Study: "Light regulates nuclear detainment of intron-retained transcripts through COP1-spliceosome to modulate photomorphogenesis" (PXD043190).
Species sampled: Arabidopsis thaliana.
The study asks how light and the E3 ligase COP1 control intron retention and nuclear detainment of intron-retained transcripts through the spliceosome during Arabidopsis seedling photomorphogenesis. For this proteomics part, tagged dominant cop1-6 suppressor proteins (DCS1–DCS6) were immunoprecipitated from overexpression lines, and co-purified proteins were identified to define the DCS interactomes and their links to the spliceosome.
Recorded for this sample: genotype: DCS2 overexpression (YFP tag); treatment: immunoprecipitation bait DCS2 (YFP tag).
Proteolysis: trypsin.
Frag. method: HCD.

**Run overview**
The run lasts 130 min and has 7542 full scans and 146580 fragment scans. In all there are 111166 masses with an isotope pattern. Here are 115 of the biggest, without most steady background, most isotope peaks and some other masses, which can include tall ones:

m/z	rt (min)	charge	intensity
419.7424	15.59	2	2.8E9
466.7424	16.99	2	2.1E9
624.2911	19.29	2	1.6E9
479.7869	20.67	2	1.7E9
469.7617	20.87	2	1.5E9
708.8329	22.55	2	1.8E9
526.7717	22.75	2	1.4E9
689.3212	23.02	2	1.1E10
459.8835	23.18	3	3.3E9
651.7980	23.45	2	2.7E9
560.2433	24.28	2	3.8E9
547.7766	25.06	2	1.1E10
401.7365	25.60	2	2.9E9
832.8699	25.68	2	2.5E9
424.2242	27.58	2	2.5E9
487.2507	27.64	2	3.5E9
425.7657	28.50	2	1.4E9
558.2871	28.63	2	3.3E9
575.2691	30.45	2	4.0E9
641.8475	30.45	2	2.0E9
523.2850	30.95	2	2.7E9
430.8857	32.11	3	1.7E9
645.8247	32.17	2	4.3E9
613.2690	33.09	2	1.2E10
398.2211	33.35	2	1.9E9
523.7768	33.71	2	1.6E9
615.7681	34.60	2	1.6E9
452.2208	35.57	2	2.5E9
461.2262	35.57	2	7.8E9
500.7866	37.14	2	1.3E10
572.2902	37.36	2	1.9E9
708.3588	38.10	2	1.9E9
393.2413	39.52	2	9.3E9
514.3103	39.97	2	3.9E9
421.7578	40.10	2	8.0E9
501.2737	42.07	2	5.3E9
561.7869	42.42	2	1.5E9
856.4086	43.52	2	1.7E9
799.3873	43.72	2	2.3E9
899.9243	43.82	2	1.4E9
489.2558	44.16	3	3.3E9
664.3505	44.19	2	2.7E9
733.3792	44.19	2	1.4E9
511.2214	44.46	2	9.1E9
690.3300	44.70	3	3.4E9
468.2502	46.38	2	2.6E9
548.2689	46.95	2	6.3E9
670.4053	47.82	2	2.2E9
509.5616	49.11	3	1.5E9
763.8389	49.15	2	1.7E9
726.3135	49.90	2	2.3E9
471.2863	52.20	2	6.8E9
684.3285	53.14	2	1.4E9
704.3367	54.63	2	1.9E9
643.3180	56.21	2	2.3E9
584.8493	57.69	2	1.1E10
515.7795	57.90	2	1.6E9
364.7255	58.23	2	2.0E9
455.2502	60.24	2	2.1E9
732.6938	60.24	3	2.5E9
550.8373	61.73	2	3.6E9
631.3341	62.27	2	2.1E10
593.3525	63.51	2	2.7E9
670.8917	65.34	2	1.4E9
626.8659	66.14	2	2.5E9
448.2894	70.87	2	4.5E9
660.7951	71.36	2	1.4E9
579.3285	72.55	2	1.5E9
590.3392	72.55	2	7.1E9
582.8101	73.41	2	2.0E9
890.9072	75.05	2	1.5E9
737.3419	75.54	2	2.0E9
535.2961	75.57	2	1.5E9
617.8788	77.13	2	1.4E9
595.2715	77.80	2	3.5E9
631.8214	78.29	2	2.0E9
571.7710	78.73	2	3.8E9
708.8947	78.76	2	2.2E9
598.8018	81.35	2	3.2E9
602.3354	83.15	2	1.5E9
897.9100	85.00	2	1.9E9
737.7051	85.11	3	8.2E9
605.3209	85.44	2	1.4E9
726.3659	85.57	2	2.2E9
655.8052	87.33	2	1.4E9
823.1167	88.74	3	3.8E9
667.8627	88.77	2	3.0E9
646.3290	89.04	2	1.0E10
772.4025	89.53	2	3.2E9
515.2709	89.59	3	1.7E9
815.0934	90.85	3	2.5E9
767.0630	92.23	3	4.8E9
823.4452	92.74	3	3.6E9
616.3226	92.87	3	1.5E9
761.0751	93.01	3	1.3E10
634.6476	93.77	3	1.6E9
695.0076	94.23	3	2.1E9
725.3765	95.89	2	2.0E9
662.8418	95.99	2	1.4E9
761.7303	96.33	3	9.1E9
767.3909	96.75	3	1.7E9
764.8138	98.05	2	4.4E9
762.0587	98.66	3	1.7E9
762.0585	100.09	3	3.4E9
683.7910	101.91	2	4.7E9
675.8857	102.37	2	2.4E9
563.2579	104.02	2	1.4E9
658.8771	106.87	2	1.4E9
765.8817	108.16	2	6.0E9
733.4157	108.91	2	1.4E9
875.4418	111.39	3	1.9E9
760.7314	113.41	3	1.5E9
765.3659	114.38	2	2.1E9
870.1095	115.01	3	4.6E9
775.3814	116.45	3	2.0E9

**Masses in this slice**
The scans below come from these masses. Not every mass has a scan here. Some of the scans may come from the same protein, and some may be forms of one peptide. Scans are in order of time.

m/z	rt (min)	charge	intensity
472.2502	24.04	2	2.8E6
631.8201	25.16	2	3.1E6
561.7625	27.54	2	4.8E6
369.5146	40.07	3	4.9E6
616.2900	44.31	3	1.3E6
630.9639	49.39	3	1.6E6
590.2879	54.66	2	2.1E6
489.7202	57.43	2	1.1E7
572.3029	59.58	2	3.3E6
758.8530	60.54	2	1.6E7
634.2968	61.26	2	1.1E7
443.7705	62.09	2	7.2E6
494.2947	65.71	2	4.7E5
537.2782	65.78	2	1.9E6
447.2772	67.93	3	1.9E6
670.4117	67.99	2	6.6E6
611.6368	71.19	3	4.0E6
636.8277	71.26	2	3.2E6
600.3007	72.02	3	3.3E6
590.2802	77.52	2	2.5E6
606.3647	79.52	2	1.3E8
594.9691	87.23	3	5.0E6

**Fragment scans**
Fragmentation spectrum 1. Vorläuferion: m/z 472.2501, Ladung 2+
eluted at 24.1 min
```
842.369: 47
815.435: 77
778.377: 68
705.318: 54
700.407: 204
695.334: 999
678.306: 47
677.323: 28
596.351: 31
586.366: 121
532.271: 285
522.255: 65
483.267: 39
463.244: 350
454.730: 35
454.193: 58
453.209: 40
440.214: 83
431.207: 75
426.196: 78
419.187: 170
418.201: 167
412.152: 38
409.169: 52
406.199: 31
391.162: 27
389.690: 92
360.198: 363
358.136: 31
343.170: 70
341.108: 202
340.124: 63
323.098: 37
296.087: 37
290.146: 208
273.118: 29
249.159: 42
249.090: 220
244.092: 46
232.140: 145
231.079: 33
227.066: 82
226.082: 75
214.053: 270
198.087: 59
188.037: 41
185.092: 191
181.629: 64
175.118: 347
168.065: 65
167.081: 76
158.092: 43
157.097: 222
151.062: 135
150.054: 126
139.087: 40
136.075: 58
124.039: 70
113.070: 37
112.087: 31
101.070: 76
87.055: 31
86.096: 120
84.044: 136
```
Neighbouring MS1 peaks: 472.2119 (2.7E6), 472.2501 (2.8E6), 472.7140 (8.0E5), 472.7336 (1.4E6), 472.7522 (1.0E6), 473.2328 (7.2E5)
Sequence: QDNLIQGR
Confidence in the match: very high, 99%
From: AMP deaminase (AMPD, O80452)
Interpreted peaks: 84.044 -> Q-NH3 immonium; 86.096 -> L/I immonium; 87.055 -> N immonium; 101.070 -> a1; 112.087 -> R-NH3 immonium; 158.092 -> y1-NH3; 175.118 -> y1; 226.082 -> b2-H2O; 227.066 -> b2-NH3; 232.140 -> y2; 244.092 -> b2; 340.124 -> b3-H2O; 341.108 -> b3-NH3; 343.170 -> y3-NH3; 358.136 -> b3; 360.198 -> y3; 453.209 -> b4-H2O; 454.193 -> b4-NH3; 463.244 -> precursor-H2O(2+); 586.366 -> y5; 695.334 -> b6-NH3; 700.407 -> y6; 815.435 -> y7

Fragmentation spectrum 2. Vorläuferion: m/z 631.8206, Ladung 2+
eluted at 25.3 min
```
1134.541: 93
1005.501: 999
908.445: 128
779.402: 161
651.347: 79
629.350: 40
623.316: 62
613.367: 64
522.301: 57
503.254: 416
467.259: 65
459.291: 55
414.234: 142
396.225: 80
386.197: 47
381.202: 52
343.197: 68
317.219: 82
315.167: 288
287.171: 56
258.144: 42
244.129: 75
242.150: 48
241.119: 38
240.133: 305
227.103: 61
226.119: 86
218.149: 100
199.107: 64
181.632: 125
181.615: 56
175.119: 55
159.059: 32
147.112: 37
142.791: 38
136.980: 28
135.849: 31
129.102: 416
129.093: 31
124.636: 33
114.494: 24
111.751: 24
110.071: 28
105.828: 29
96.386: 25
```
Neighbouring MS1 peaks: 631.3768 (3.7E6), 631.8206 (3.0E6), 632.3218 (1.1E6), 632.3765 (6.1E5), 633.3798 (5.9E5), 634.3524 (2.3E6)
Sequence: KEPEQETFVR
Confidence in the match: very high, 99%
From: AMP deaminase (AMPD, O80452)
Interpreted peaks: 175.119 -> y1; 199.107 -> internal-EP-CO; 227.103 -> internal-EP; 240.133 -> b2-H2O; 241.119 -> b2-NH3; 258.144 -> b2; 381.202 -> y6-H2O(2+); 503.254 -> y8(2+); 522.301 -> y4; 623.316 -> precursor-NH3(2+); 651.347 -> y5; 779.402 -> y6; 908.445 -> y7; 1005.501 -> y8; 1134.541 -> y9

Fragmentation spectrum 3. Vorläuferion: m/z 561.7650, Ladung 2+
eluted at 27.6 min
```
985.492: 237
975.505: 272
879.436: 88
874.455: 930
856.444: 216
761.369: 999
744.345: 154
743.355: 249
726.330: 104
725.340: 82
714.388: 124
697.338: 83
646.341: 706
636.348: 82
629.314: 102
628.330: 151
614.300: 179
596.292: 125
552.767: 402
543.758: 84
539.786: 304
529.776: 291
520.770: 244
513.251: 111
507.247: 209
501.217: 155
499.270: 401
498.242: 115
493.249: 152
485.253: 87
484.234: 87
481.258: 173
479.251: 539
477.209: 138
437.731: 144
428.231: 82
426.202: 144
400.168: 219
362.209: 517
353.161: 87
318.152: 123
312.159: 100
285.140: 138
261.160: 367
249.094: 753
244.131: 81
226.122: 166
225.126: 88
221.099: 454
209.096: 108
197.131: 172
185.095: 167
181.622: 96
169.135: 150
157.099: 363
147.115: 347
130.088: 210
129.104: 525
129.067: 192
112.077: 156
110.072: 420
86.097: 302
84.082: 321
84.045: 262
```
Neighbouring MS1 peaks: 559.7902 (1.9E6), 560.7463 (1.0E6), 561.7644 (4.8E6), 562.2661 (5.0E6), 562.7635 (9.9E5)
Sequence: M(+15.99)TLDFHTNK
Confidence in the match: very high, 99%
From: Small ribosomal subunit protein eS17z (RPS17A, P49205) (or a close relative)
Interpreted peaks: 84.082 -> K-NH3 immonium; 86.097 -> L/I immonium; 110.072 -> H immonium; 129.104 -> y1-H2O; 130.088 -> y1-NH3; 147.115 -> y1; 185.095 -> b2-CH4SO; 221.099 -> a2; 244.131 -> y2-NH3; 249.094 -> b2; 261.160 -> y2; 285.140 -> internal-FH; 353.161 -> internal-HTN; 362.209 -> y3; 400.168 -> internal-DFH; 437.731 -> y7(2+); 477.209 -> b4; 479.251 -> y8-H2O(2+); 481.258 -> y4-H2O; 499.270 -> y4; 501.217 -> internal-DFHT; 513.251 -> internal-LDFH; 529.776 -> precursor-CH4SO(2+); 552.767 -> precursor-H2O(2+); 628.330 -> y5-H2O; 629.314 -> y5-NH3; 646.341 -> y5; 697.338 -> b6-CH4SO; 743.355 -> y6-H2O; 744.345 -> y6-NH3; 761.369 -> y6; 856.444 -> y7-H2O; 874.455 -> y7; 975.505 -> y8

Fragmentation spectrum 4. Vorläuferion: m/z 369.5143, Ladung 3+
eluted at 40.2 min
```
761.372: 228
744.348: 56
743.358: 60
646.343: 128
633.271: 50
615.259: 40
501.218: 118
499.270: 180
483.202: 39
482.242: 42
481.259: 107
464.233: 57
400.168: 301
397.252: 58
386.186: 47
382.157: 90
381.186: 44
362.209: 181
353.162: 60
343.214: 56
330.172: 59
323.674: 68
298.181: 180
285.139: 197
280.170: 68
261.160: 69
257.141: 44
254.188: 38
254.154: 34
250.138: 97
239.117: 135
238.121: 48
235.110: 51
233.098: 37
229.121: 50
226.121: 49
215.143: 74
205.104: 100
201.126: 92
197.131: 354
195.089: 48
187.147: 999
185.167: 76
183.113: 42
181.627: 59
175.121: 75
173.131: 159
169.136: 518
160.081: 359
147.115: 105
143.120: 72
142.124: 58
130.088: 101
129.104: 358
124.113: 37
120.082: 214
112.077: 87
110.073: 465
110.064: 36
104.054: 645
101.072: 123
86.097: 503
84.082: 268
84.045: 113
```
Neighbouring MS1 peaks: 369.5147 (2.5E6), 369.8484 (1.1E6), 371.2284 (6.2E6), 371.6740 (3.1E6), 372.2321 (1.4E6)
Against scan 3, this peptide measures about 15.99 Da lighter. Shared peaks include scan 3's y1, y2, y3, y4, y5 and y6. Moved by the same mass: scan 3's b2 to 233.098.
Sequence: MTLDFHTNK
Confidence in the match: very high, 99%
From: Small ribosomal subunit protein eS17z (RPS17A, P49205) (or a close relative)
Interpreted peaks: 84.082 -> K-NH3 immonium; 86.097 -> L/I immonium; 104.054 -> M immonium; 110.073 -> H immonium; 120.082 -> F immonium; 129.104 -> y1-H2O; 130.088 -> y1-NH3; 147.115 -> y1; 205.104 -> a2; 233.098 -> b2; 250.138 -> y4(2+); 261.160 -> y2; 323.674 -> y5(2+); 330.172 -> internal-TLD; 353.162 -> internal-HTN; 362.209 -> y3; 381.186 -> y6(2+); 386.186 -> internal-FHT; 400.168 -> internal-DFH; 481.259 -> y4-H2O; 482.242 -> y4-NH3; 499.270 -> y4; 501.218 -> internal-DFHT; 646.343 -> y5; 743.358 -> y6-H2O; 744.348 -> y6-NH3; 761.372 -> y6

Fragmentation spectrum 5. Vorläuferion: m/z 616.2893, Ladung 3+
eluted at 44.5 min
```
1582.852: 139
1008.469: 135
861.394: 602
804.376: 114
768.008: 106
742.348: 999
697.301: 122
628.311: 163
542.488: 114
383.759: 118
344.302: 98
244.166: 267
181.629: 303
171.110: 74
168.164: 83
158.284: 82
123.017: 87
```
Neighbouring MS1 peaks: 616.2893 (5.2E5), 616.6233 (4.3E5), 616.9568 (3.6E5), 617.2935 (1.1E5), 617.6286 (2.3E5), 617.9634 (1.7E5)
Sequence: LRGGDENPFGDDASATPK
Confidence in the match: high, 90%
From: Vacuolar protein sorting-associated protein 35C (VPS35C, A8R7K9)
Interpreted peaks: 244.166 -> y2; 628.311 -> b6; 742.348 -> b7; 804.376 -> y8; 861.394 -> y9; 1008.469 -> y10

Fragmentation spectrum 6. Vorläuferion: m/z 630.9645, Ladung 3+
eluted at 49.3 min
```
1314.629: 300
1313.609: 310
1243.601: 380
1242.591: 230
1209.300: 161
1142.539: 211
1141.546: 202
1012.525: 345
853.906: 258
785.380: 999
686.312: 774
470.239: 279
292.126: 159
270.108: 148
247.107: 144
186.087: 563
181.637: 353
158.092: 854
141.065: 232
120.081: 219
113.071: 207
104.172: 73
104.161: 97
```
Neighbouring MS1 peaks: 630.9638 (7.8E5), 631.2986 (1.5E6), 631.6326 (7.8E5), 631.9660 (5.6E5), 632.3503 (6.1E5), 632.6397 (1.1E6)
Sequence: NATSGFATENIVSEHGEK
Confidence in the match: high, 90%
From: Serine/threonine-protein kinase BSK7 (BSK7, F4I3M3)
Interpreted peaks: 120.081 -> F immonium; 158.092 -> a2; 186.087 -> b2; 270.108 -> b3-NH3; 470.239 -> y4; 686.312 -> y6; 785.380 -> y7; 1012.525 -> y9; 1141.546 -> y10; 1142.539 -> y10 13C; 1242.591 -> y11; 1313.609 -> y12

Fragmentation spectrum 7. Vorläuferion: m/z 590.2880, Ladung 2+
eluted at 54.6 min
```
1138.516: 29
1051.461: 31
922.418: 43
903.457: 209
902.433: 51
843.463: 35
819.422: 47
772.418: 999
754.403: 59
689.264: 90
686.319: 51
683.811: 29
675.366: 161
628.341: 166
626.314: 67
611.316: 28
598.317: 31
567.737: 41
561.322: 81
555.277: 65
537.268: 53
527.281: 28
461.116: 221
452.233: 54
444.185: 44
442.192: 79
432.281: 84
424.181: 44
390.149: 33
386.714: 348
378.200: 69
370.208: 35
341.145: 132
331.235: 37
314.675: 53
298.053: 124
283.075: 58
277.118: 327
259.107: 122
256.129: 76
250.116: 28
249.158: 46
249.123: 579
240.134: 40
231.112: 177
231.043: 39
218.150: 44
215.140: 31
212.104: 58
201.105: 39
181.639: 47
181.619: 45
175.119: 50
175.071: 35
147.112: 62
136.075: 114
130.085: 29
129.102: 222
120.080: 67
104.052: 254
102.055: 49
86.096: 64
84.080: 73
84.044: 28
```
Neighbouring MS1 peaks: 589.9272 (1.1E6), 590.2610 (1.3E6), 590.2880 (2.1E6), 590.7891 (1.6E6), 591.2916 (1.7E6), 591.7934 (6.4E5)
Sequence: EFMPNETLAK
Confidence in the match: very high, 99%
From: Serine/threonine-protein kinase BSK7 (BSK7, F4I3M3) (or a close relative)
Interpreted peaks: 84.044 -> E-H2O immonium; 84.080 -> K-NH3 immonium; 86.096 -> L/I immonium; 102.055 -> a1; 104.052 -> M immonium; 120.080 -> F immonium; 129.102 -> y1-H2O; 130.085 -> y1-NH3; 147.112 -> y1; 212.104 -> internal-PN; 215.140 -> internal-TL; 218.150 -> y2; 249.123 -> a2; 259.107 -> b2-H2O; 277.118 -> b2; 331.235 -> y3; 341.145 -> internal-PNE; 378.200 -> y7-NH3(2+); 386.714 -> y7(2+); 390.149 -> b3-H2O; 432.281 -> y4; 442.192 -> internal-PNET; 452.233 -> y8(2+); 555.277 -> internal-PNETL; 561.322 -> y5; 626.314 -> internal-PNETLA; 675.366 -> y6; 754.403 -> y7-H2O; 772.418 -> y7; 903.457 -> y8

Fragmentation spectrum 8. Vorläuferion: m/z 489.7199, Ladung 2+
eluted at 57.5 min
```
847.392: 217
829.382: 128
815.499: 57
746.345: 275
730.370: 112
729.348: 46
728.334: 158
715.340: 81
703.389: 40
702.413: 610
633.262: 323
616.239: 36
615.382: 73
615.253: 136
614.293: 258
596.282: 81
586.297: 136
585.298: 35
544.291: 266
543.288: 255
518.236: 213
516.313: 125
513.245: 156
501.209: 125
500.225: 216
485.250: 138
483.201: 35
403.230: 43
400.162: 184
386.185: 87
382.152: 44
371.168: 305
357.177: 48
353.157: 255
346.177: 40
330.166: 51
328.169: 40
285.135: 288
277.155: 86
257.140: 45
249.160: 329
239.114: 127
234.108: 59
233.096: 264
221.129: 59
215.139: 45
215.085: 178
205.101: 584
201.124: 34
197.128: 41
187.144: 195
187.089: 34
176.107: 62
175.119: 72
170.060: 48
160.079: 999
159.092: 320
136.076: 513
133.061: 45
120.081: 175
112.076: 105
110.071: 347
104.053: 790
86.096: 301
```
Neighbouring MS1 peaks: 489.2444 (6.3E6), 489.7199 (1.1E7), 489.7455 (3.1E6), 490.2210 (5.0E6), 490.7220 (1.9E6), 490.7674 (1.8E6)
Against scan 4, this peptide measures about 128.10 Da lighter. Recurring here: that scan's b2. Shifted by that mass: scan 4's y2 to 133.061 (y1 here), y3 to 234.108 (y2 here), y4 to 371.168 (y3 here), y5 to 518.236 (y4 here), y6 to 633.262 (y5 here).
Sequence: MTLDFHTN
Confidence in the match: very high, 99%
From: Small ribosomal subunit protein eS17z (RPS17A, P49205) (or a close relative)
Interpreted peaks: 86.096 -> L/I immonium; 104.053 -> M immonium; 110.071 -> H immonium; 120.081 -> F immonium; 133.061 -> y1; 187.144 -> internal-TL-CO; 197.128 -> internal-TL-H2O; 205.101 -> a2; 215.085 -> b2-H2O; 215.139 -> internal-TL; 233.096 -> b2; 234.108 -> y2; 239.114 -> internal-HT; 257.140 -> internal-FH-CO; 285.135 -> internal-FH; 328.169 -> b3-H2O; 330.166 -> internal-TLD; 346.177 -> b3; 353.157 -> y3-H2O; 371.168 -> y3; 400.162 -> internal-DFH; 500.225 -> y4-H2O; 501.209 -> y4-NH3; 513.245 -> internal-LDFH; 518.236 -> y4; 615.253 -> y5-H2O; 616.239 -> y5-NH3; 633.262 -> y5; 728.334 -> y6-H2O; 746.345 -> y6; 829.382 -> y7-H2O; 847.392 -> y7

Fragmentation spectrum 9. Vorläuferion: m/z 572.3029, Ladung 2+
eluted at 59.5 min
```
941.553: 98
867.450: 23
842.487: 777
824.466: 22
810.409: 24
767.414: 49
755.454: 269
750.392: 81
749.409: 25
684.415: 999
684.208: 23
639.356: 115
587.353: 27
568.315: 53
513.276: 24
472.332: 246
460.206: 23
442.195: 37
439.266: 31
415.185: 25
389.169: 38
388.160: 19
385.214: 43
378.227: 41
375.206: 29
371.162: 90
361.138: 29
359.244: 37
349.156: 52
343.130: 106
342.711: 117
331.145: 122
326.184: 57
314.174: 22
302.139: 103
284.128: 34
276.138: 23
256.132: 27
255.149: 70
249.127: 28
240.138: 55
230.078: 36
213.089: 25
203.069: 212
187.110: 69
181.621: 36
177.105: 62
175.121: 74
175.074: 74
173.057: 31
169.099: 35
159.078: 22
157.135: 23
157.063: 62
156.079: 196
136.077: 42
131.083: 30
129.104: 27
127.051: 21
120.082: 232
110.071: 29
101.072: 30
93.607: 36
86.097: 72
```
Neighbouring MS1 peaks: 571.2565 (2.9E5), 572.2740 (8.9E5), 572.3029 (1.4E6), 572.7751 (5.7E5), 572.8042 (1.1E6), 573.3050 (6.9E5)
Sequence: SDVSAPDLALR
Confidence in the match: very high, 99%
From: Vacuolar protein sorting-associated protein 35C (VPS35C, A8R7K9)
Interpreted peaks: 86.097 -> L/I immonium; 131.083 -> internal-SA-CO; 159.078 -> internal-SA; 169.099 -> internal-AP; 175.074 -> a2; 175.121 -> y1; 187.110 -> internal-VS; 203.069 -> b2; 213.089 -> internal-PD; 256.132 -> internal-SAP; 284.128 -> b3-H2O; 302.139 -> b3; 342.711 -> y6(2+); 359.244 -> y3; 371.162 -> b4-H2O; 378.227 -> y7(2+); 389.169 -> b4; 442.195 -> b5-H2O; 460.206 -> b5; 472.332 -> y4; 587.353 -> y5; 684.415 -> y6; 755.454 -> y7; 824.466 -> y8-H2O; 842.487 -> y8; 941.553 -> y9

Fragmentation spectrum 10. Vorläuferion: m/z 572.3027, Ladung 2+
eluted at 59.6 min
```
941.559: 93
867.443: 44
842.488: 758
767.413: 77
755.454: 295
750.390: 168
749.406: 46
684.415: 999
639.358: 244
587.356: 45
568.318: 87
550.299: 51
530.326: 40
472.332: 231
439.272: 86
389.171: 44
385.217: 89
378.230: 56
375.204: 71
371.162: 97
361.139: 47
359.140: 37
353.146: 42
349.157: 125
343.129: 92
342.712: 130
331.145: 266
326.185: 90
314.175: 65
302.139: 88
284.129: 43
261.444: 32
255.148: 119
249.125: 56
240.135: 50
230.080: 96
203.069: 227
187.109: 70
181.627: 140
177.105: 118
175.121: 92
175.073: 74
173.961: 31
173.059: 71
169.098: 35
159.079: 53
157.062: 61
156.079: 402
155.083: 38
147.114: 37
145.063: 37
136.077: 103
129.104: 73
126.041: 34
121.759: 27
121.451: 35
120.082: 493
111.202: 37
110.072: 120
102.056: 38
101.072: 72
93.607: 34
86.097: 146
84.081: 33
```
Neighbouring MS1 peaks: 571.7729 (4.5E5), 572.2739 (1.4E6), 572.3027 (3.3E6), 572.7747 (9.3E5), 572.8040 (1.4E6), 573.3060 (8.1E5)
The same precursor as scan 9 and at about the same time. The peaks in common include scan 9's y4, y5, y6, y6(2+), y7, y7(2+), y8 and y9.
Sequence: SDVSAPDLALR
Confidence in the match: very high, 99%
From: Vacuolar protein sorting-associated protein 35C (VPS35C, A8R7K9)
Interpreted peaks: 86.097 -> L/I immonium; 159.079 -> internal-SA; 169.098 -> internal-AP; 175.073 -> a2; 175.121 -> y1; 187.109 -> internal-VS; 203.069 -> b2; 284.129 -> b3-H2O; 302.139 -> b3; 342.712 -> y6(2+); 371.162 -> b4-H2O; 378.230 -> y7(2+); 389.171 -> b4; 472.332 -> y4; 587.356 -> y5; 684.415 -> y6; 755.454 -> y7; 842.488 -> y8; 941.559 -> y9

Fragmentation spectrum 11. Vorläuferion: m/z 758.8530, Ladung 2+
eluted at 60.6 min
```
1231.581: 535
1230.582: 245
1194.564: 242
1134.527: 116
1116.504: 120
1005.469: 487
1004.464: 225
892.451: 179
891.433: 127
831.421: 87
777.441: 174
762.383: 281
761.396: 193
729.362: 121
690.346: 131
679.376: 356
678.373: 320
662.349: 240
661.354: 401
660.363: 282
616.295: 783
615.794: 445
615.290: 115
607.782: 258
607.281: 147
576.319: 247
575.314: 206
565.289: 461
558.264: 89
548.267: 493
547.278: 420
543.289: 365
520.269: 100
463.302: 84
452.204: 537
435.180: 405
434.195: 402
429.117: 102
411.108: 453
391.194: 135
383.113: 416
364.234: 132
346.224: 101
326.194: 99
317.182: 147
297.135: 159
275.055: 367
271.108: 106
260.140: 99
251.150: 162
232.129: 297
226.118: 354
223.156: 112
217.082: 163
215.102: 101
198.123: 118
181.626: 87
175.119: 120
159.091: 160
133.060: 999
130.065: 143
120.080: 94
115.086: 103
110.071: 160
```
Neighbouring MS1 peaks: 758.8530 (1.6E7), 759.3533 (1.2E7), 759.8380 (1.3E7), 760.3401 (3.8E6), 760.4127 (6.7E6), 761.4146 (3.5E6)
Sequence: WTPQNEADALSER
Confidence in the match: high, 90%
From: FLUCTUATING-LIGHT-ACCLIMATION protein 1, chloroplastic (FLAP1, Q8RWI0)
Interpreted peaks: 159.091 -> W immonium; 175.119 -> y1; 260.140 -> a2; 391.194 -> y3; 575.314 -> y5; 615.290 -> y11(2+); 690.346 -> y6; 1004.464 -> y9

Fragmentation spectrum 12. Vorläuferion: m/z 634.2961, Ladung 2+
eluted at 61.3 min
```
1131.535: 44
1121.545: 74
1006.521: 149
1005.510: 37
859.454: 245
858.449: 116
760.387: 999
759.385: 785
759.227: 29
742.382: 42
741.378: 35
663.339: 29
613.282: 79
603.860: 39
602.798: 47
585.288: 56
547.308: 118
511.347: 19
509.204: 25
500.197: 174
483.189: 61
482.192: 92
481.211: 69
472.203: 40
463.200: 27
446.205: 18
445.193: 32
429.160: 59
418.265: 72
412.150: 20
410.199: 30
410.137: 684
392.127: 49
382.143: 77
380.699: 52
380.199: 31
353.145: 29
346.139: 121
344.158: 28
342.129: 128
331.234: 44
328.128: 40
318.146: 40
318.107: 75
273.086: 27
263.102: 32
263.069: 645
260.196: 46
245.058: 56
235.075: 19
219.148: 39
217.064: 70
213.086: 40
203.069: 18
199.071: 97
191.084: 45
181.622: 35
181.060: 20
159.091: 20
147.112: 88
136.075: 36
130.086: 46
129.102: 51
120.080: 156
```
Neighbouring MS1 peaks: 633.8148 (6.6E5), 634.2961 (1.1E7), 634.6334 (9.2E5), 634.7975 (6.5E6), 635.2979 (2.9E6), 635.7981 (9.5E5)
Sequence: M(+15.99)DFVPDESAIK
Confidence in the match: very high, 99%
From: Small ribosomal subunit protein eS17z (RPS17A, P49205) (or a close relative)
Interpreted peaks: 120.080 -> F immonium; 129.102 -> y1-H2O; 130.086 -> y1-NH3; 147.112 -> y1; 199.071 -> b2-CH4SO; 213.086 -> internal-PD; 235.075 -> a2; 245.058 -> b2-H2O; 260.196 -> y2; 263.069 -> b2; 263.102 -> internal-DF; 331.234 -> y3; 342.129 -> internal-PDE; 346.139 -> b3-CH4SO; 380.199 -> y7(2+); 382.143 -> a3; 392.127 -> b3-H2O; 410.137 -> b3; 418.265 -> y4; 429.160 -> internal-PDES; 481.211 -> a4; 500.197 -> internal-PDESA; 509.204 -> b4; 547.308 -> y5; 613.282 -> internal-PDESAI; 741.378 -> y7-H2O; 759.385 -> y7; 858.449 -> y8; 1005.510 -> y9

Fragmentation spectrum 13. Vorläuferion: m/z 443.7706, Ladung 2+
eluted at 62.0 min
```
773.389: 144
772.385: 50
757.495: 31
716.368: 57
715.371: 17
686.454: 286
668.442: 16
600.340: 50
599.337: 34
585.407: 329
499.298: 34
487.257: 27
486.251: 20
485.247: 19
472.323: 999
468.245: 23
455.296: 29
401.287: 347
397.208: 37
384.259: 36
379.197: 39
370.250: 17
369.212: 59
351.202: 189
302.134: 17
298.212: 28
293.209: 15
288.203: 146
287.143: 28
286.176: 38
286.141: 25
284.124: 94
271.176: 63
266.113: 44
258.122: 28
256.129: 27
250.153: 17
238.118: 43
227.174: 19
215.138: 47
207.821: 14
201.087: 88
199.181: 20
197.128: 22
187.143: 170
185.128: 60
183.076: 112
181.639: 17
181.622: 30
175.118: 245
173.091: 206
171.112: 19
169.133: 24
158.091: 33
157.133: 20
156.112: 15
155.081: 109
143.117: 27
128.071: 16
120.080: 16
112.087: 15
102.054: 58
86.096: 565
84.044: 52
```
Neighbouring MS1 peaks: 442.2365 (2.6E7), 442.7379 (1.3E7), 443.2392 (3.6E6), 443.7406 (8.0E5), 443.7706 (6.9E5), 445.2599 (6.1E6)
Sequence: EATLALLR
Confidence in the match: very high, 99%
From: FLUCTUATING-LIGHT-ACCLIMATION protein 1, chloroplastic (FLAP1, Q8RWI0)
Interpreted peaks: 84.044 -> E-H2O immonium; 86.096 -> L/I immonium; 102.054 -> a1; 112.087 -> R-NH3 immonium; 157.133 -> internal-LA-CO; 158.091 -> y1-NH3; 173.091 -> a2; 175.118 -> y1; 183.076 -> b2-H2O; 185.128 -> internal-LA; 187.143 -> internal-TL-CO; 197.128 -> internal-TL-H2O; 199.181 -> internal-LL-CO; 201.087 -> b2; 215.138 -> internal-TL; 227.174 -> internal-LL; 271.176 -> y2-NH3; 284.124 -> b3-H2O; 286.176 -> internal-ATL; 288.203 -> y2; 293.209 -> y5(2+); 298.212 -> internal-LAL; 302.134 -> b3; 384.259 -> y3-NH3; 397.208 -> b4-H2O; 401.287 -> y3; 455.296 -> y4-NH3; 468.245 -> b5-H2O; 472.323 -> y4; 486.251 -> b5; 585.407 -> y5; 599.337 -> b6; 668.442 -> y6-H2O; 686.454 -> y6; 757.495 -> y7

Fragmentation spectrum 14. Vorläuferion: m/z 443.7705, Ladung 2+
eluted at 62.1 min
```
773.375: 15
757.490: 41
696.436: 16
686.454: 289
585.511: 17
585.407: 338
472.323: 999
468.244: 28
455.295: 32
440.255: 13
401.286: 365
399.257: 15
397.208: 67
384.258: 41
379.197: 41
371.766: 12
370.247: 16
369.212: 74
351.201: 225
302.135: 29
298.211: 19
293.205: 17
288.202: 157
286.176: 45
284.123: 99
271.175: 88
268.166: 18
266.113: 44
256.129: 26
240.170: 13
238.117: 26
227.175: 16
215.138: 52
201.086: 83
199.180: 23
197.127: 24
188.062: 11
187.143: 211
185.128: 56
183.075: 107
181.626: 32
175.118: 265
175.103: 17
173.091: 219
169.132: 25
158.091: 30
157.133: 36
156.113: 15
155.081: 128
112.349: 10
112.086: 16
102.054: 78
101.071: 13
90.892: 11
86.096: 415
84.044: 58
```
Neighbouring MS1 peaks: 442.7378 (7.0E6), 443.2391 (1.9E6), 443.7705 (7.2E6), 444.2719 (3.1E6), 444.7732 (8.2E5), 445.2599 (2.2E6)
The same precursor as scan 13 and at about the same time. Shared peaks include that scan's y1, y2, y3, y4, y5, y5(2+), y6 and y7.
Sequence: EATLALLR
Confidence in the match: very high, 99%
From: FLUCTUATING-LIGHT-ACCLIMATION protein 1, chloroplastic (FLAP1, Q8RWI0)
Interpreted peaks: 84.044 -> E-H2O immonium; 86.096 -> L/I immonium; 102.054 -> a1; 112.086 -> R-NH3 immonium; 157.133 -> internal-LA-CO; 158.091 -> y1-NH3; 173.091 -> a2; 175.118 -> y1; 183.075 -> b2-H2O; 185.128 -> internal-LA; 187.143 -> internal-TL-CO; 197.127 -> internal-TL-H2O; 199.180 -> internal-LL-CO; 201.086 -> b2; 215.138 -> internal-TL; 227.175 -> internal-LL; 268.166 -> internal-ATL-H2O; 271.175 -> y2-NH3; 284.123 -> b3-H2O; 286.176 -> internal-ATL; 288.202 -> y2; 293.205 -> y5(2+); 298.211 -> internal-LAL; 302.135 -> b3; 370.247 -> y7-H2O(2+); 384.258 -> y3-NH3; 397.208 -> b4-H2O; 399.257 -> internal-TLAL; 401.286 -> y3; 455.295 -> y4-NH3; 468.244 -> b5-H2O; 472.323 -> y4; 585.407 -> y5; 686.454 -> y6; 757.490 -> y7

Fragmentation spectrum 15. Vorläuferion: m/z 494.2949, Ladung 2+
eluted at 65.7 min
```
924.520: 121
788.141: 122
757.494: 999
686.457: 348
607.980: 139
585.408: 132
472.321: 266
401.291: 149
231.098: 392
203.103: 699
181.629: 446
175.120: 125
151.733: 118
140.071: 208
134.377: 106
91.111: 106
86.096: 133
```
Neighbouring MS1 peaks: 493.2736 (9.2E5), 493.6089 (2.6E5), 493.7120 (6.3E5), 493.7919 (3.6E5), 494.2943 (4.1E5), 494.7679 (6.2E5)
Compared with scan 13, this peptide measures about 101.05 Da heavier. Recurring here: that scan's y1, y3, y4, y5, y6 and y7.
Sequence: TEATLALLR
Confidence in the match: very high, 99%
From: FLUCTUATING-LIGHT-ACCLIMATION protein 1, chloroplastic (FLAP1, Q8RWI0)
Interpreted peaks: 86.096 -> L/I immonium; 175.120 -> y1; 203.103 -> a2; 231.098 -> b2; 401.291 -> y3; 472.321 -> y4; 585.408 -> y5; 686.457 -> y6; 757.494 -> y7

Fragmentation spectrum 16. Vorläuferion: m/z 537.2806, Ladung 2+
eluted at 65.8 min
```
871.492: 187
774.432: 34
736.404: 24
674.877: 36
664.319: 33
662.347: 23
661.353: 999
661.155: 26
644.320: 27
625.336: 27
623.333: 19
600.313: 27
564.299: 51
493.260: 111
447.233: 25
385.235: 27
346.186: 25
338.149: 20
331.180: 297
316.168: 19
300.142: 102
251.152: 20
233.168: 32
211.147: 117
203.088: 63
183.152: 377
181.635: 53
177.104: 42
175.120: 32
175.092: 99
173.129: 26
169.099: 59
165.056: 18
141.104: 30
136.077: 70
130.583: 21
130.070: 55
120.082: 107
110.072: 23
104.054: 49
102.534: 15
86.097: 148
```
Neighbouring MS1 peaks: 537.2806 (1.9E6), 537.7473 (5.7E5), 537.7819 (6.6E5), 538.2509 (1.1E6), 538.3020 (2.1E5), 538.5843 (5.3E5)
Sequence: MAPIPAFGGGR
Confidence in the match: very high, 99%
From: Small ribosomal subunit protein eS17z (RPS17A, P49205)
Interpreted peaks: 86.097 -> L/I immonium; 104.054 -> M immonium; 120.082 -> F immonium; 141.104 -> internal-AP-CO; 169.099 -> internal-AP; 175.092 -> a2; 175.120 -> y1; 183.152 -> internal-PI-CO; 203.088 -> b2; 211.147 -> internal-PI; 300.142 -> b3; 316.168 -> internal-PAF; 331.180 -> y7(2+); 346.186 -> y4; 493.260 -> y5; 564.299 -> y6; 644.320 -> y7-NH3; 661.353 -> y7; 774.432 -> y8; 871.492 -> y9

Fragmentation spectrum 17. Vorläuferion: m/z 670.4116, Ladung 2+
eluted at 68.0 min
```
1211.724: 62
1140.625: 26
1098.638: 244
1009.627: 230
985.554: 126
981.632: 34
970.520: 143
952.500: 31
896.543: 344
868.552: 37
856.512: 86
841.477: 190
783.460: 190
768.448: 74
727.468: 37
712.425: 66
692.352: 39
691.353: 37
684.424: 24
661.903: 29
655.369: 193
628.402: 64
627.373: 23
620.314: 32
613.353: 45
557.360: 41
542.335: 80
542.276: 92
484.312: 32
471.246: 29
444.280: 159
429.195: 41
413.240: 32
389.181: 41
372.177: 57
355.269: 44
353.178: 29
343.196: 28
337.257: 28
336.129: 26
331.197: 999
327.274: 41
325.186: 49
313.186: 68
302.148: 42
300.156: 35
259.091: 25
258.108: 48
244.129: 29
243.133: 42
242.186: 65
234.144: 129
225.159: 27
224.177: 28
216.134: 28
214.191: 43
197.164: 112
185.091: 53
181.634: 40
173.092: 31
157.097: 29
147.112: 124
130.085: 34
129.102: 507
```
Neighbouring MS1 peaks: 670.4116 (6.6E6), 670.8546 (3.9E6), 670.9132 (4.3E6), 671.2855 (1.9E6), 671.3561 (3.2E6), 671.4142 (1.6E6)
Sequence: KILEEVAIIPSK
Confidence in the match: very high, 99%
From: Small ribosomal subunit protein eS17z (RPS17A, P49205) (or a close relative)
Interpreted peaks: 129.102 -> y1-H2O; 130.085 -> y1-NH3; 147.112 -> y1; 157.097 -> internal-PS-CO; 185.091 -> internal-PS; 214.191 -> a2; 216.134 -> y2-H2O; 224.177 -> b2-H2O; 225.159 -> b2-NH3; 234.144 -> y2; 242.186 -> b2; 243.133 -> internal-LE; 259.091 -> internal-EE; 300.156 -> internal-EVA; 313.186 -> y3-H2O; 327.274 -> a3; 331.197 -> y3; 337.257 -> b3-H2O; 355.269 -> b3; 372.177 -> internal-LEE; 413.240 -> internal-EVAI; 429.195 -> internal-EEVA; 444.280 -> y4; 471.246 -> internal-LEEV; 484.312 -> b4; 557.360 -> y5; 613.353 -> b5; 628.402 -> y6; 661.903 -> precursor-NH3(2+); 684.424 -> a6; 712.425 -> b6; 727.468 -> y7; 783.460 -> b7; 856.512 -> y8; 868.552 -> a8; 896.543 -> b8; 981.632 -> a9; 985.554 -> y9; 1009.627 -> b9; 1098.638 -> y10; 1211.724 -> y11

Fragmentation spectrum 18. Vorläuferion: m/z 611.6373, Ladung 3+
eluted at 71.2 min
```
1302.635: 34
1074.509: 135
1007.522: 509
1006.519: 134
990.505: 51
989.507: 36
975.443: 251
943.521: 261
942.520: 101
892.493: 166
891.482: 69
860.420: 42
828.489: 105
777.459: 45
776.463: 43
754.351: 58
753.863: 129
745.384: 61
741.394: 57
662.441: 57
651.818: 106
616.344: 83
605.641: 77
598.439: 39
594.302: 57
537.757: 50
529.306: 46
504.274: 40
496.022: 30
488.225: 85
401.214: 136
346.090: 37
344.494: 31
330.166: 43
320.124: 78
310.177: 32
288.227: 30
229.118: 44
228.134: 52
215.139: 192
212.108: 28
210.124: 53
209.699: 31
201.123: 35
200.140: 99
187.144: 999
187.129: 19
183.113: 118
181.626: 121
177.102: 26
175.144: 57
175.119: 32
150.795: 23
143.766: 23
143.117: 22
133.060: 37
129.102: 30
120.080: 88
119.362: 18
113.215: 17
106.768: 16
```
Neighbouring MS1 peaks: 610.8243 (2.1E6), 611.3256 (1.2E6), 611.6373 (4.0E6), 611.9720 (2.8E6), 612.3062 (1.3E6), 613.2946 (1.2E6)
Sequence: QVVGFDLVDDESKPER
Confidence in the match: very high, 99%
From: AMP deaminase (AMPD, O80452)
Interpreted peaks: 120.080 -> F immonium; 175.119 -> y1; 200.140 -> a2; 210.124 -> b2-H2O; 228.134 -> b2; 310.177 -> b3-NH3; 320.124 -> internal-GFD; 401.214 -> y3; 488.225 -> y8(2+); 529.306 -> y4; 537.757 -> y9(2+); 594.302 -> y10(2+); 605.641 -> precursor-H2O(3+); 616.344 -> y5; 651.818 -> y11(2+); 741.394 -> b7-H2O; 745.384 -> y6; 753.863 -> y13(2+); 860.420 -> y7; 975.443 -> y8; 1074.509 -> y9; 1302.635 -> y11

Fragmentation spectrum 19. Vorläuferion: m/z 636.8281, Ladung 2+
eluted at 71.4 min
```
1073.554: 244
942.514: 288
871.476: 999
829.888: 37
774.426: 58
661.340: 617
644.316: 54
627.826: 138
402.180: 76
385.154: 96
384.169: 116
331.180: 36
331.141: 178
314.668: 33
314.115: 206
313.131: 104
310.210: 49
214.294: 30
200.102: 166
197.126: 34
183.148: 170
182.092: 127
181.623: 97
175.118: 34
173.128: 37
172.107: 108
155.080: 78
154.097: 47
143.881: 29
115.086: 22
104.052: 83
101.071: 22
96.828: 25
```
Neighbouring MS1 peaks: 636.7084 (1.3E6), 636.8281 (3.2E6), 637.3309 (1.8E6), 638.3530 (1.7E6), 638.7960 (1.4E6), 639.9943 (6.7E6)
Compared with scan 16, this peptide measures about 199.09 Da heavier. The peaks in common include that scan's y1, y7, y8 and y9. Shifted by that mass: that scan's b2 to 402.180 (b4 here).
Sequence: QAMAPIPAFGGGR
Confidence in the match: very high, 99%
From: Small ribosomal subunit protein eS17z (RPS17A, P49205)
Interpreted peaks: 101.071 -> a1; 104.052 -> M immonium; 172.107 -> a2; 175.118 -> y1; 182.092 -> b2-H2O; 200.102 -> b2; 313.131 -> b3-H2O; 314.115 -> b3-NH3; 331.141 -> b3; 384.169 -> b4-H2O; 385.154 -> b4-NH3; 402.180 -> b4; 627.826 -> precursor-H2O(2+); 644.316 -> y7-NH3; 661.340 -> y7; 774.426 -> y8; 871.476 -> y9; 942.514 -> y10; 1073.554 -> y11

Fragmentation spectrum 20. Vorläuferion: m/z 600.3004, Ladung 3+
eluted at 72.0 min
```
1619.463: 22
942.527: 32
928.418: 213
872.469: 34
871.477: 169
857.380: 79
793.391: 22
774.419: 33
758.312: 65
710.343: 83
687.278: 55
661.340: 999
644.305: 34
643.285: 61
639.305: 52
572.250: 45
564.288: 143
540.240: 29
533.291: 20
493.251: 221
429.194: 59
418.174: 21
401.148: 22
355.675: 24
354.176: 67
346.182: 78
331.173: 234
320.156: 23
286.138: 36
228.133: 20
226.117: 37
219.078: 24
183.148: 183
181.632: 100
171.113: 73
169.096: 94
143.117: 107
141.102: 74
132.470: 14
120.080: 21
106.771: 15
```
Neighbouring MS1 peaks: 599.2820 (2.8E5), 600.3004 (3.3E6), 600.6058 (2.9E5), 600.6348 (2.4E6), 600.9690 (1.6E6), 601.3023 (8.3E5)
Relative to scan 19, this peptide measures about 526.24 Da heavier. The peaks in common include scan 19's y7, y8 and y9. Shifted by that mass: scan 19's b3 to 857.380 (b8 here), b4 to 928.418 (b9 here).
Sequence: AVDPQQAM(+15.99)APIPAFGGGR
Confidence in the match: very high, 99%
From: Small ribosomal subunit protein eS17z (RPS17A, P49205)
Interpreted peaks: 120.080 -> F immonium; 141.102 -> internal-AP-CO; 143.117 -> a2; 169.096 -> internal-AP; 171.113 -> b2; 219.078 -> internal-AM(+15.99); 226.117 -> internal-PQ; 286.138 -> b3; 331.173 -> y7(2+); 346.182 -> y4; 354.176 -> internal-PQQ; 418.174 -> internal-QAM(+15.99)A; 493.251 -> y5; 564.288 -> y6; 572.250 -> internal-PQQAM(+15.99); 639.305 -> b6; 643.285 -> internal-PQQAM(+15.99)A; 661.340 -> y7; 710.343 -> b7; 774.419 -> y8; 857.380 -> b8; 871.477 -> y9; 928.418 -> b9

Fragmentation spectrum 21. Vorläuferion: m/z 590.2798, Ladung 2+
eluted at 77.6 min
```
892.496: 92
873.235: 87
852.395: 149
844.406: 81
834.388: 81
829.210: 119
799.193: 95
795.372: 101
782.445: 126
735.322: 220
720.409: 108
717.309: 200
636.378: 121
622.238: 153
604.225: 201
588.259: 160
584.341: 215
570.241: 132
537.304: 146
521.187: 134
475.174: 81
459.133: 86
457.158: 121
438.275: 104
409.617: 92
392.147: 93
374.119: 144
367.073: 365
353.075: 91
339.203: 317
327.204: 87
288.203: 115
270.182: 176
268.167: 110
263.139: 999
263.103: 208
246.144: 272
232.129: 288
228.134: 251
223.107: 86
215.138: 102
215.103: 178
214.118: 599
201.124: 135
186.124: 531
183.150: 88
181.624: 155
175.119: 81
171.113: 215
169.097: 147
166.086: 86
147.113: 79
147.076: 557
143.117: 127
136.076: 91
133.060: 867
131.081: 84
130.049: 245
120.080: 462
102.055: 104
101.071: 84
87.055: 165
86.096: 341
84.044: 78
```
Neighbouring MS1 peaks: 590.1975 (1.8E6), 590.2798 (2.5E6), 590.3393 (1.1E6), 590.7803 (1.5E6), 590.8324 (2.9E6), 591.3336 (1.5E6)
Sequence: FDEETLVNVN
Confidence in the match: very high, 99%
From: FLUCTUATING-LIGHT-ACCLIMATION protein 1, chloroplastic (FLAP1, Q8RWI0)
Interpreted peaks: 84.044 -> E-H2O immonium; 86.096 -> L/I immonium; 87.055 -> N immonium; 102.055 -> E immonium; 120.080 -> F immonium; 133.060 -> y1; 214.118 -> y2-H2O; 215.103 -> y2-NH3; 232.129 -> y2; 263.103 -> b2; 327.204 -> internal-LVN; 374.119 -> internal-DEE; 392.147 -> b3; 521.187 -> b4; 604.225 -> b5-H2O; 622.238 -> b5; 717.309 -> b6-H2O; 735.322 -> b6; 834.388 -> b7

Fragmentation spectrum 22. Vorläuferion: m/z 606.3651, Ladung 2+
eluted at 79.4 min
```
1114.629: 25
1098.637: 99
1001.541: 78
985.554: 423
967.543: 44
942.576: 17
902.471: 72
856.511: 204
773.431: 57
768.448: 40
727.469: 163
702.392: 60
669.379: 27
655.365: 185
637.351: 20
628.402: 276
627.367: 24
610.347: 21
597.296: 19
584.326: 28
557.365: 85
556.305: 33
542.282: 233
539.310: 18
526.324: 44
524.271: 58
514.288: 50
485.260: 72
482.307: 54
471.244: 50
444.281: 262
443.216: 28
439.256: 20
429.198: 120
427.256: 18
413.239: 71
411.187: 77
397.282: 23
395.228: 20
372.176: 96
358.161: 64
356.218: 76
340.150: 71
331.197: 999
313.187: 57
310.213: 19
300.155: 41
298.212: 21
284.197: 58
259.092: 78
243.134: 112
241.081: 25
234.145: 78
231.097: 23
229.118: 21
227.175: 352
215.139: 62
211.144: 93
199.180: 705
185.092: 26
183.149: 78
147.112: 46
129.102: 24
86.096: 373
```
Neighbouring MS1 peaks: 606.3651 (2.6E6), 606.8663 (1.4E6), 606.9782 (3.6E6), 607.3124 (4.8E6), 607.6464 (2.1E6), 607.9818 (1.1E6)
Compared with scan 17, the neutral mass is about 128.09 Da lighter. Recurring here: scan 17's y3, y4, y5, y6, y7, y8, y9 and y10. Moved by the same mass: that scan's b3 to 227.175 (b2 here), b4 to 356.218 (b3 here), b5 to 485.260 (b4 here), b6 to 584.326 (b5 here), b7 to 655.365 (b6 here).
Sequence: ILEEVAIIPSK
Confidence in the match: very high, 99%
From: Small ribosomal subunit protein eS17z (RPS17A, P49205) (or a close relative)
Interpreted peaks: 86.096 -> L/I immonium; 129.102 -> y1-H2O; 147.112 -> y1; 183.149 -> internal-IP-CO; 185.092 -> internal-PS; 199.180 -> a2; 211.144 -> internal-IP; 215.139 -> internal-LE-CO; 227.175 -> b2; 229.118 -> internal-EV; 231.097 -> internal-EE-CO; 234.145 -> y2; 241.081 -> internal-EE-H2O; 243.134 -> internal-LE; 259.092 -> internal-EE; 284.197 -> internal-VAI; 298.212 -> internal-AII; 300.155 -> internal-EVA; 313.187 -> y3-H2O; 331.197 -> y3; 340.150 -> internal-EEV-H2O; 356.218 -> b3; 358.161 -> internal-EEV; 372.176 -> internal-LEE; 397.282 -> internal-VAII; 413.239 -> internal-EVAI; 427.256 -> y4-NH3; 429.198 -> internal-EEVA; 444.281 -> y4; 471.244 -> internal-LEEV; 485.260 -> b4; 557.365 -> y5; 584.326 -> b5; 627.367 -> a6; 628.402 -> y6; 637.351 -> b6-H2O; 655.365 -> b6; 727.469 -> y7; 768.448 -> b7; 856.511 -> y8; 967.543 -> y9-H2O; 985.554 -> y9; 1098.637 -> y10

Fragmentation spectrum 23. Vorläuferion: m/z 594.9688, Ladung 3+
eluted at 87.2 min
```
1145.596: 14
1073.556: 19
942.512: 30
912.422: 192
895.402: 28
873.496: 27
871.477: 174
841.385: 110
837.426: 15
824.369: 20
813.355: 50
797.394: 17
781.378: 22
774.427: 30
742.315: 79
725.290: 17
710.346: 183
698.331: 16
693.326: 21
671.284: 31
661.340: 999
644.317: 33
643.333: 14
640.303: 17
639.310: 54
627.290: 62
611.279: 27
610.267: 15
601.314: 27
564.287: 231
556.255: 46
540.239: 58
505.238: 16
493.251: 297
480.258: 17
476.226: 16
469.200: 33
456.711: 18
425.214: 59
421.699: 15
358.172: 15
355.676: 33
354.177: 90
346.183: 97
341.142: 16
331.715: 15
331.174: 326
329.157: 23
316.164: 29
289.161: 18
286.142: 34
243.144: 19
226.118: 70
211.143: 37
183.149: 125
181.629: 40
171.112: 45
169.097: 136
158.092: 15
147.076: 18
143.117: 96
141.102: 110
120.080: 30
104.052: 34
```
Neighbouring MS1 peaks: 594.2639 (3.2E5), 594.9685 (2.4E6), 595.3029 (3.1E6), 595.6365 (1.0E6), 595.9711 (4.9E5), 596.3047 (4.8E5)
Against scan 20, the neutral mass is about 15.99 Da lighter. Shared peaks include scan 20's b7, y4, y5, y6, y7, y7(2+), y8 and y9. Moved by the same mass: scan 20's b8 to 841.385, b9 to 912.422.
Sequence: AVDPQQAMAPIPAFGGGR
Confidence in the match: very high, 99%
From: Small ribosomal subunit protein eS17z (RPS17A, P49205)
Interpreted peaks: 104.052 -> M immonium; 120.080 -> F immonium; 141.102 -> internal-AP-CO; 143.117 -> a2; 158.092 -> y1-NH3; 169.097 -> internal-AP; 171.112 -> b2; 183.149 -> internal-PI-CO; 211.143 -> internal-PI; 226.118 -> internal-PQ; 286.142 -> b3; 289.161 -> y3; 316.164 -> internal-PAF; 329.157 -> y4-NH3; 331.174 -> y7(2+); 346.183 -> y4; 354.177 -> internal-PQQ; 425.214 -> internal-PQQA; 469.200 -> internal-DPQQ; 476.226 -> y5-NH3; 493.251 -> y5; 556.255 -> internal-PQQAM; 564.287 -> y6; 627.290 -> internal-PQQAMA; 639.310 -> b6; 644.317 -> y7-NH3; 661.340 -> y7; 693.326 -> b7-NH3; 710.346 -> b7; 774.427 -> y8; 841.385 -> b8; 871.477 -> y9; 895.402 -> b9-NH3; 912.422 -> b9; 942.512 -> y10; 1073.556 -> y11

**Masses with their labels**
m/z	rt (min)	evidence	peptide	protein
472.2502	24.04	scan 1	QDNLIQGR	AMPD
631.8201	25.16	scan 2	KEPEQETFVR	AMPD
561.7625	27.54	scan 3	M(+15.99)TLDFHTNK	RPS17A (or a close relative)
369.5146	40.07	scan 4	MTLDFHTNK	RPS17A (or a close relative)
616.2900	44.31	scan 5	LRGGDENPFGDDASATPK	VPS35C
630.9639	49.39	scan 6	NATSGFATENIVSEHGEK	BSK7
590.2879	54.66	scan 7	EFMPNETLAK	BSK7 (or a close relative)
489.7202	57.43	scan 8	MTLDFHTN	RPS17A (or a close relative)
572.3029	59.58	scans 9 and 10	SDVSAPDLALR	VPS35C
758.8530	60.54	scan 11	WTPQNEADALSER	FLAP1
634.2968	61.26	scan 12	M(+15.99)DFVPDESAIK	RPS17A (or a close relative)
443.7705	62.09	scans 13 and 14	EATLALLR	FLAP1
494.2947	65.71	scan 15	TEATLALLR	FLAP1
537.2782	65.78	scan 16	MAPIPAFGGGR	RPS17A
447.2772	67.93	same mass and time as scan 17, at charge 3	KILEEVAIIPSK	RPS17A (or a close relative)
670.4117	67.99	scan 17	KILEEVAIIPSK	RPS17A (or a close relative)
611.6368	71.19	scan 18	QVVGFDLVDDESKPER	AMPD
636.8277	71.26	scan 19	QAMAPIPAFGGGR	RPS17A
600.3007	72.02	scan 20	AVDPQQAM(+15.99)APIPAFGGGR	RPS17A
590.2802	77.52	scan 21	FDEETLVNVN	FLAP1
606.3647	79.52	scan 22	ILEEVAIIPSK	RPS17A (or a close relative)
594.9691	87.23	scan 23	AVDPQQAMAPIPAFGGGR	RPS17A

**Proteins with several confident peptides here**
- Scans 1, 2 and 18: 3 peptides of AMP deaminase (AMPD, O80452). These scans cover residues 223-232, 482-489 and 593-608 of its 839 residues.
- Scans 3, 4, 8, 12, 16, 17, 19, 20, 22 and 23: 8 peptides of Small ribosomal subunit protein eS17z (RPS17A, P49205). These scans cover residues 24-44, 82-92 and 119-136 of its 141 residues. 5 of the peptides could also come from a close relative.
- Scans 5, 9 and 10: 2 peptides of Vacuolar protein sorting-associated protein 35C (VPS35C, A8R7K9). These scans cover residues 534-551 and 565-575 of its 790 residues.
- Scans 6 and 7: 2 peptides of Serine/threonine-protein kinase BSK7 (BSK7, F4I3M3). These scans cover residues 51-68 and 133-142 of its 487 residues. 1 of the peptides could also come from a close relative.
- Scans 11, 13, 14, 15 and 21: 4 peptides of FLUCTUATING-LIGHT-ACCLIMATION protein 1, chloroplastic (FLAP1, Q8RWI0). These scans cover residues 249-257, 293-302 and 367-379 of its 391 residues.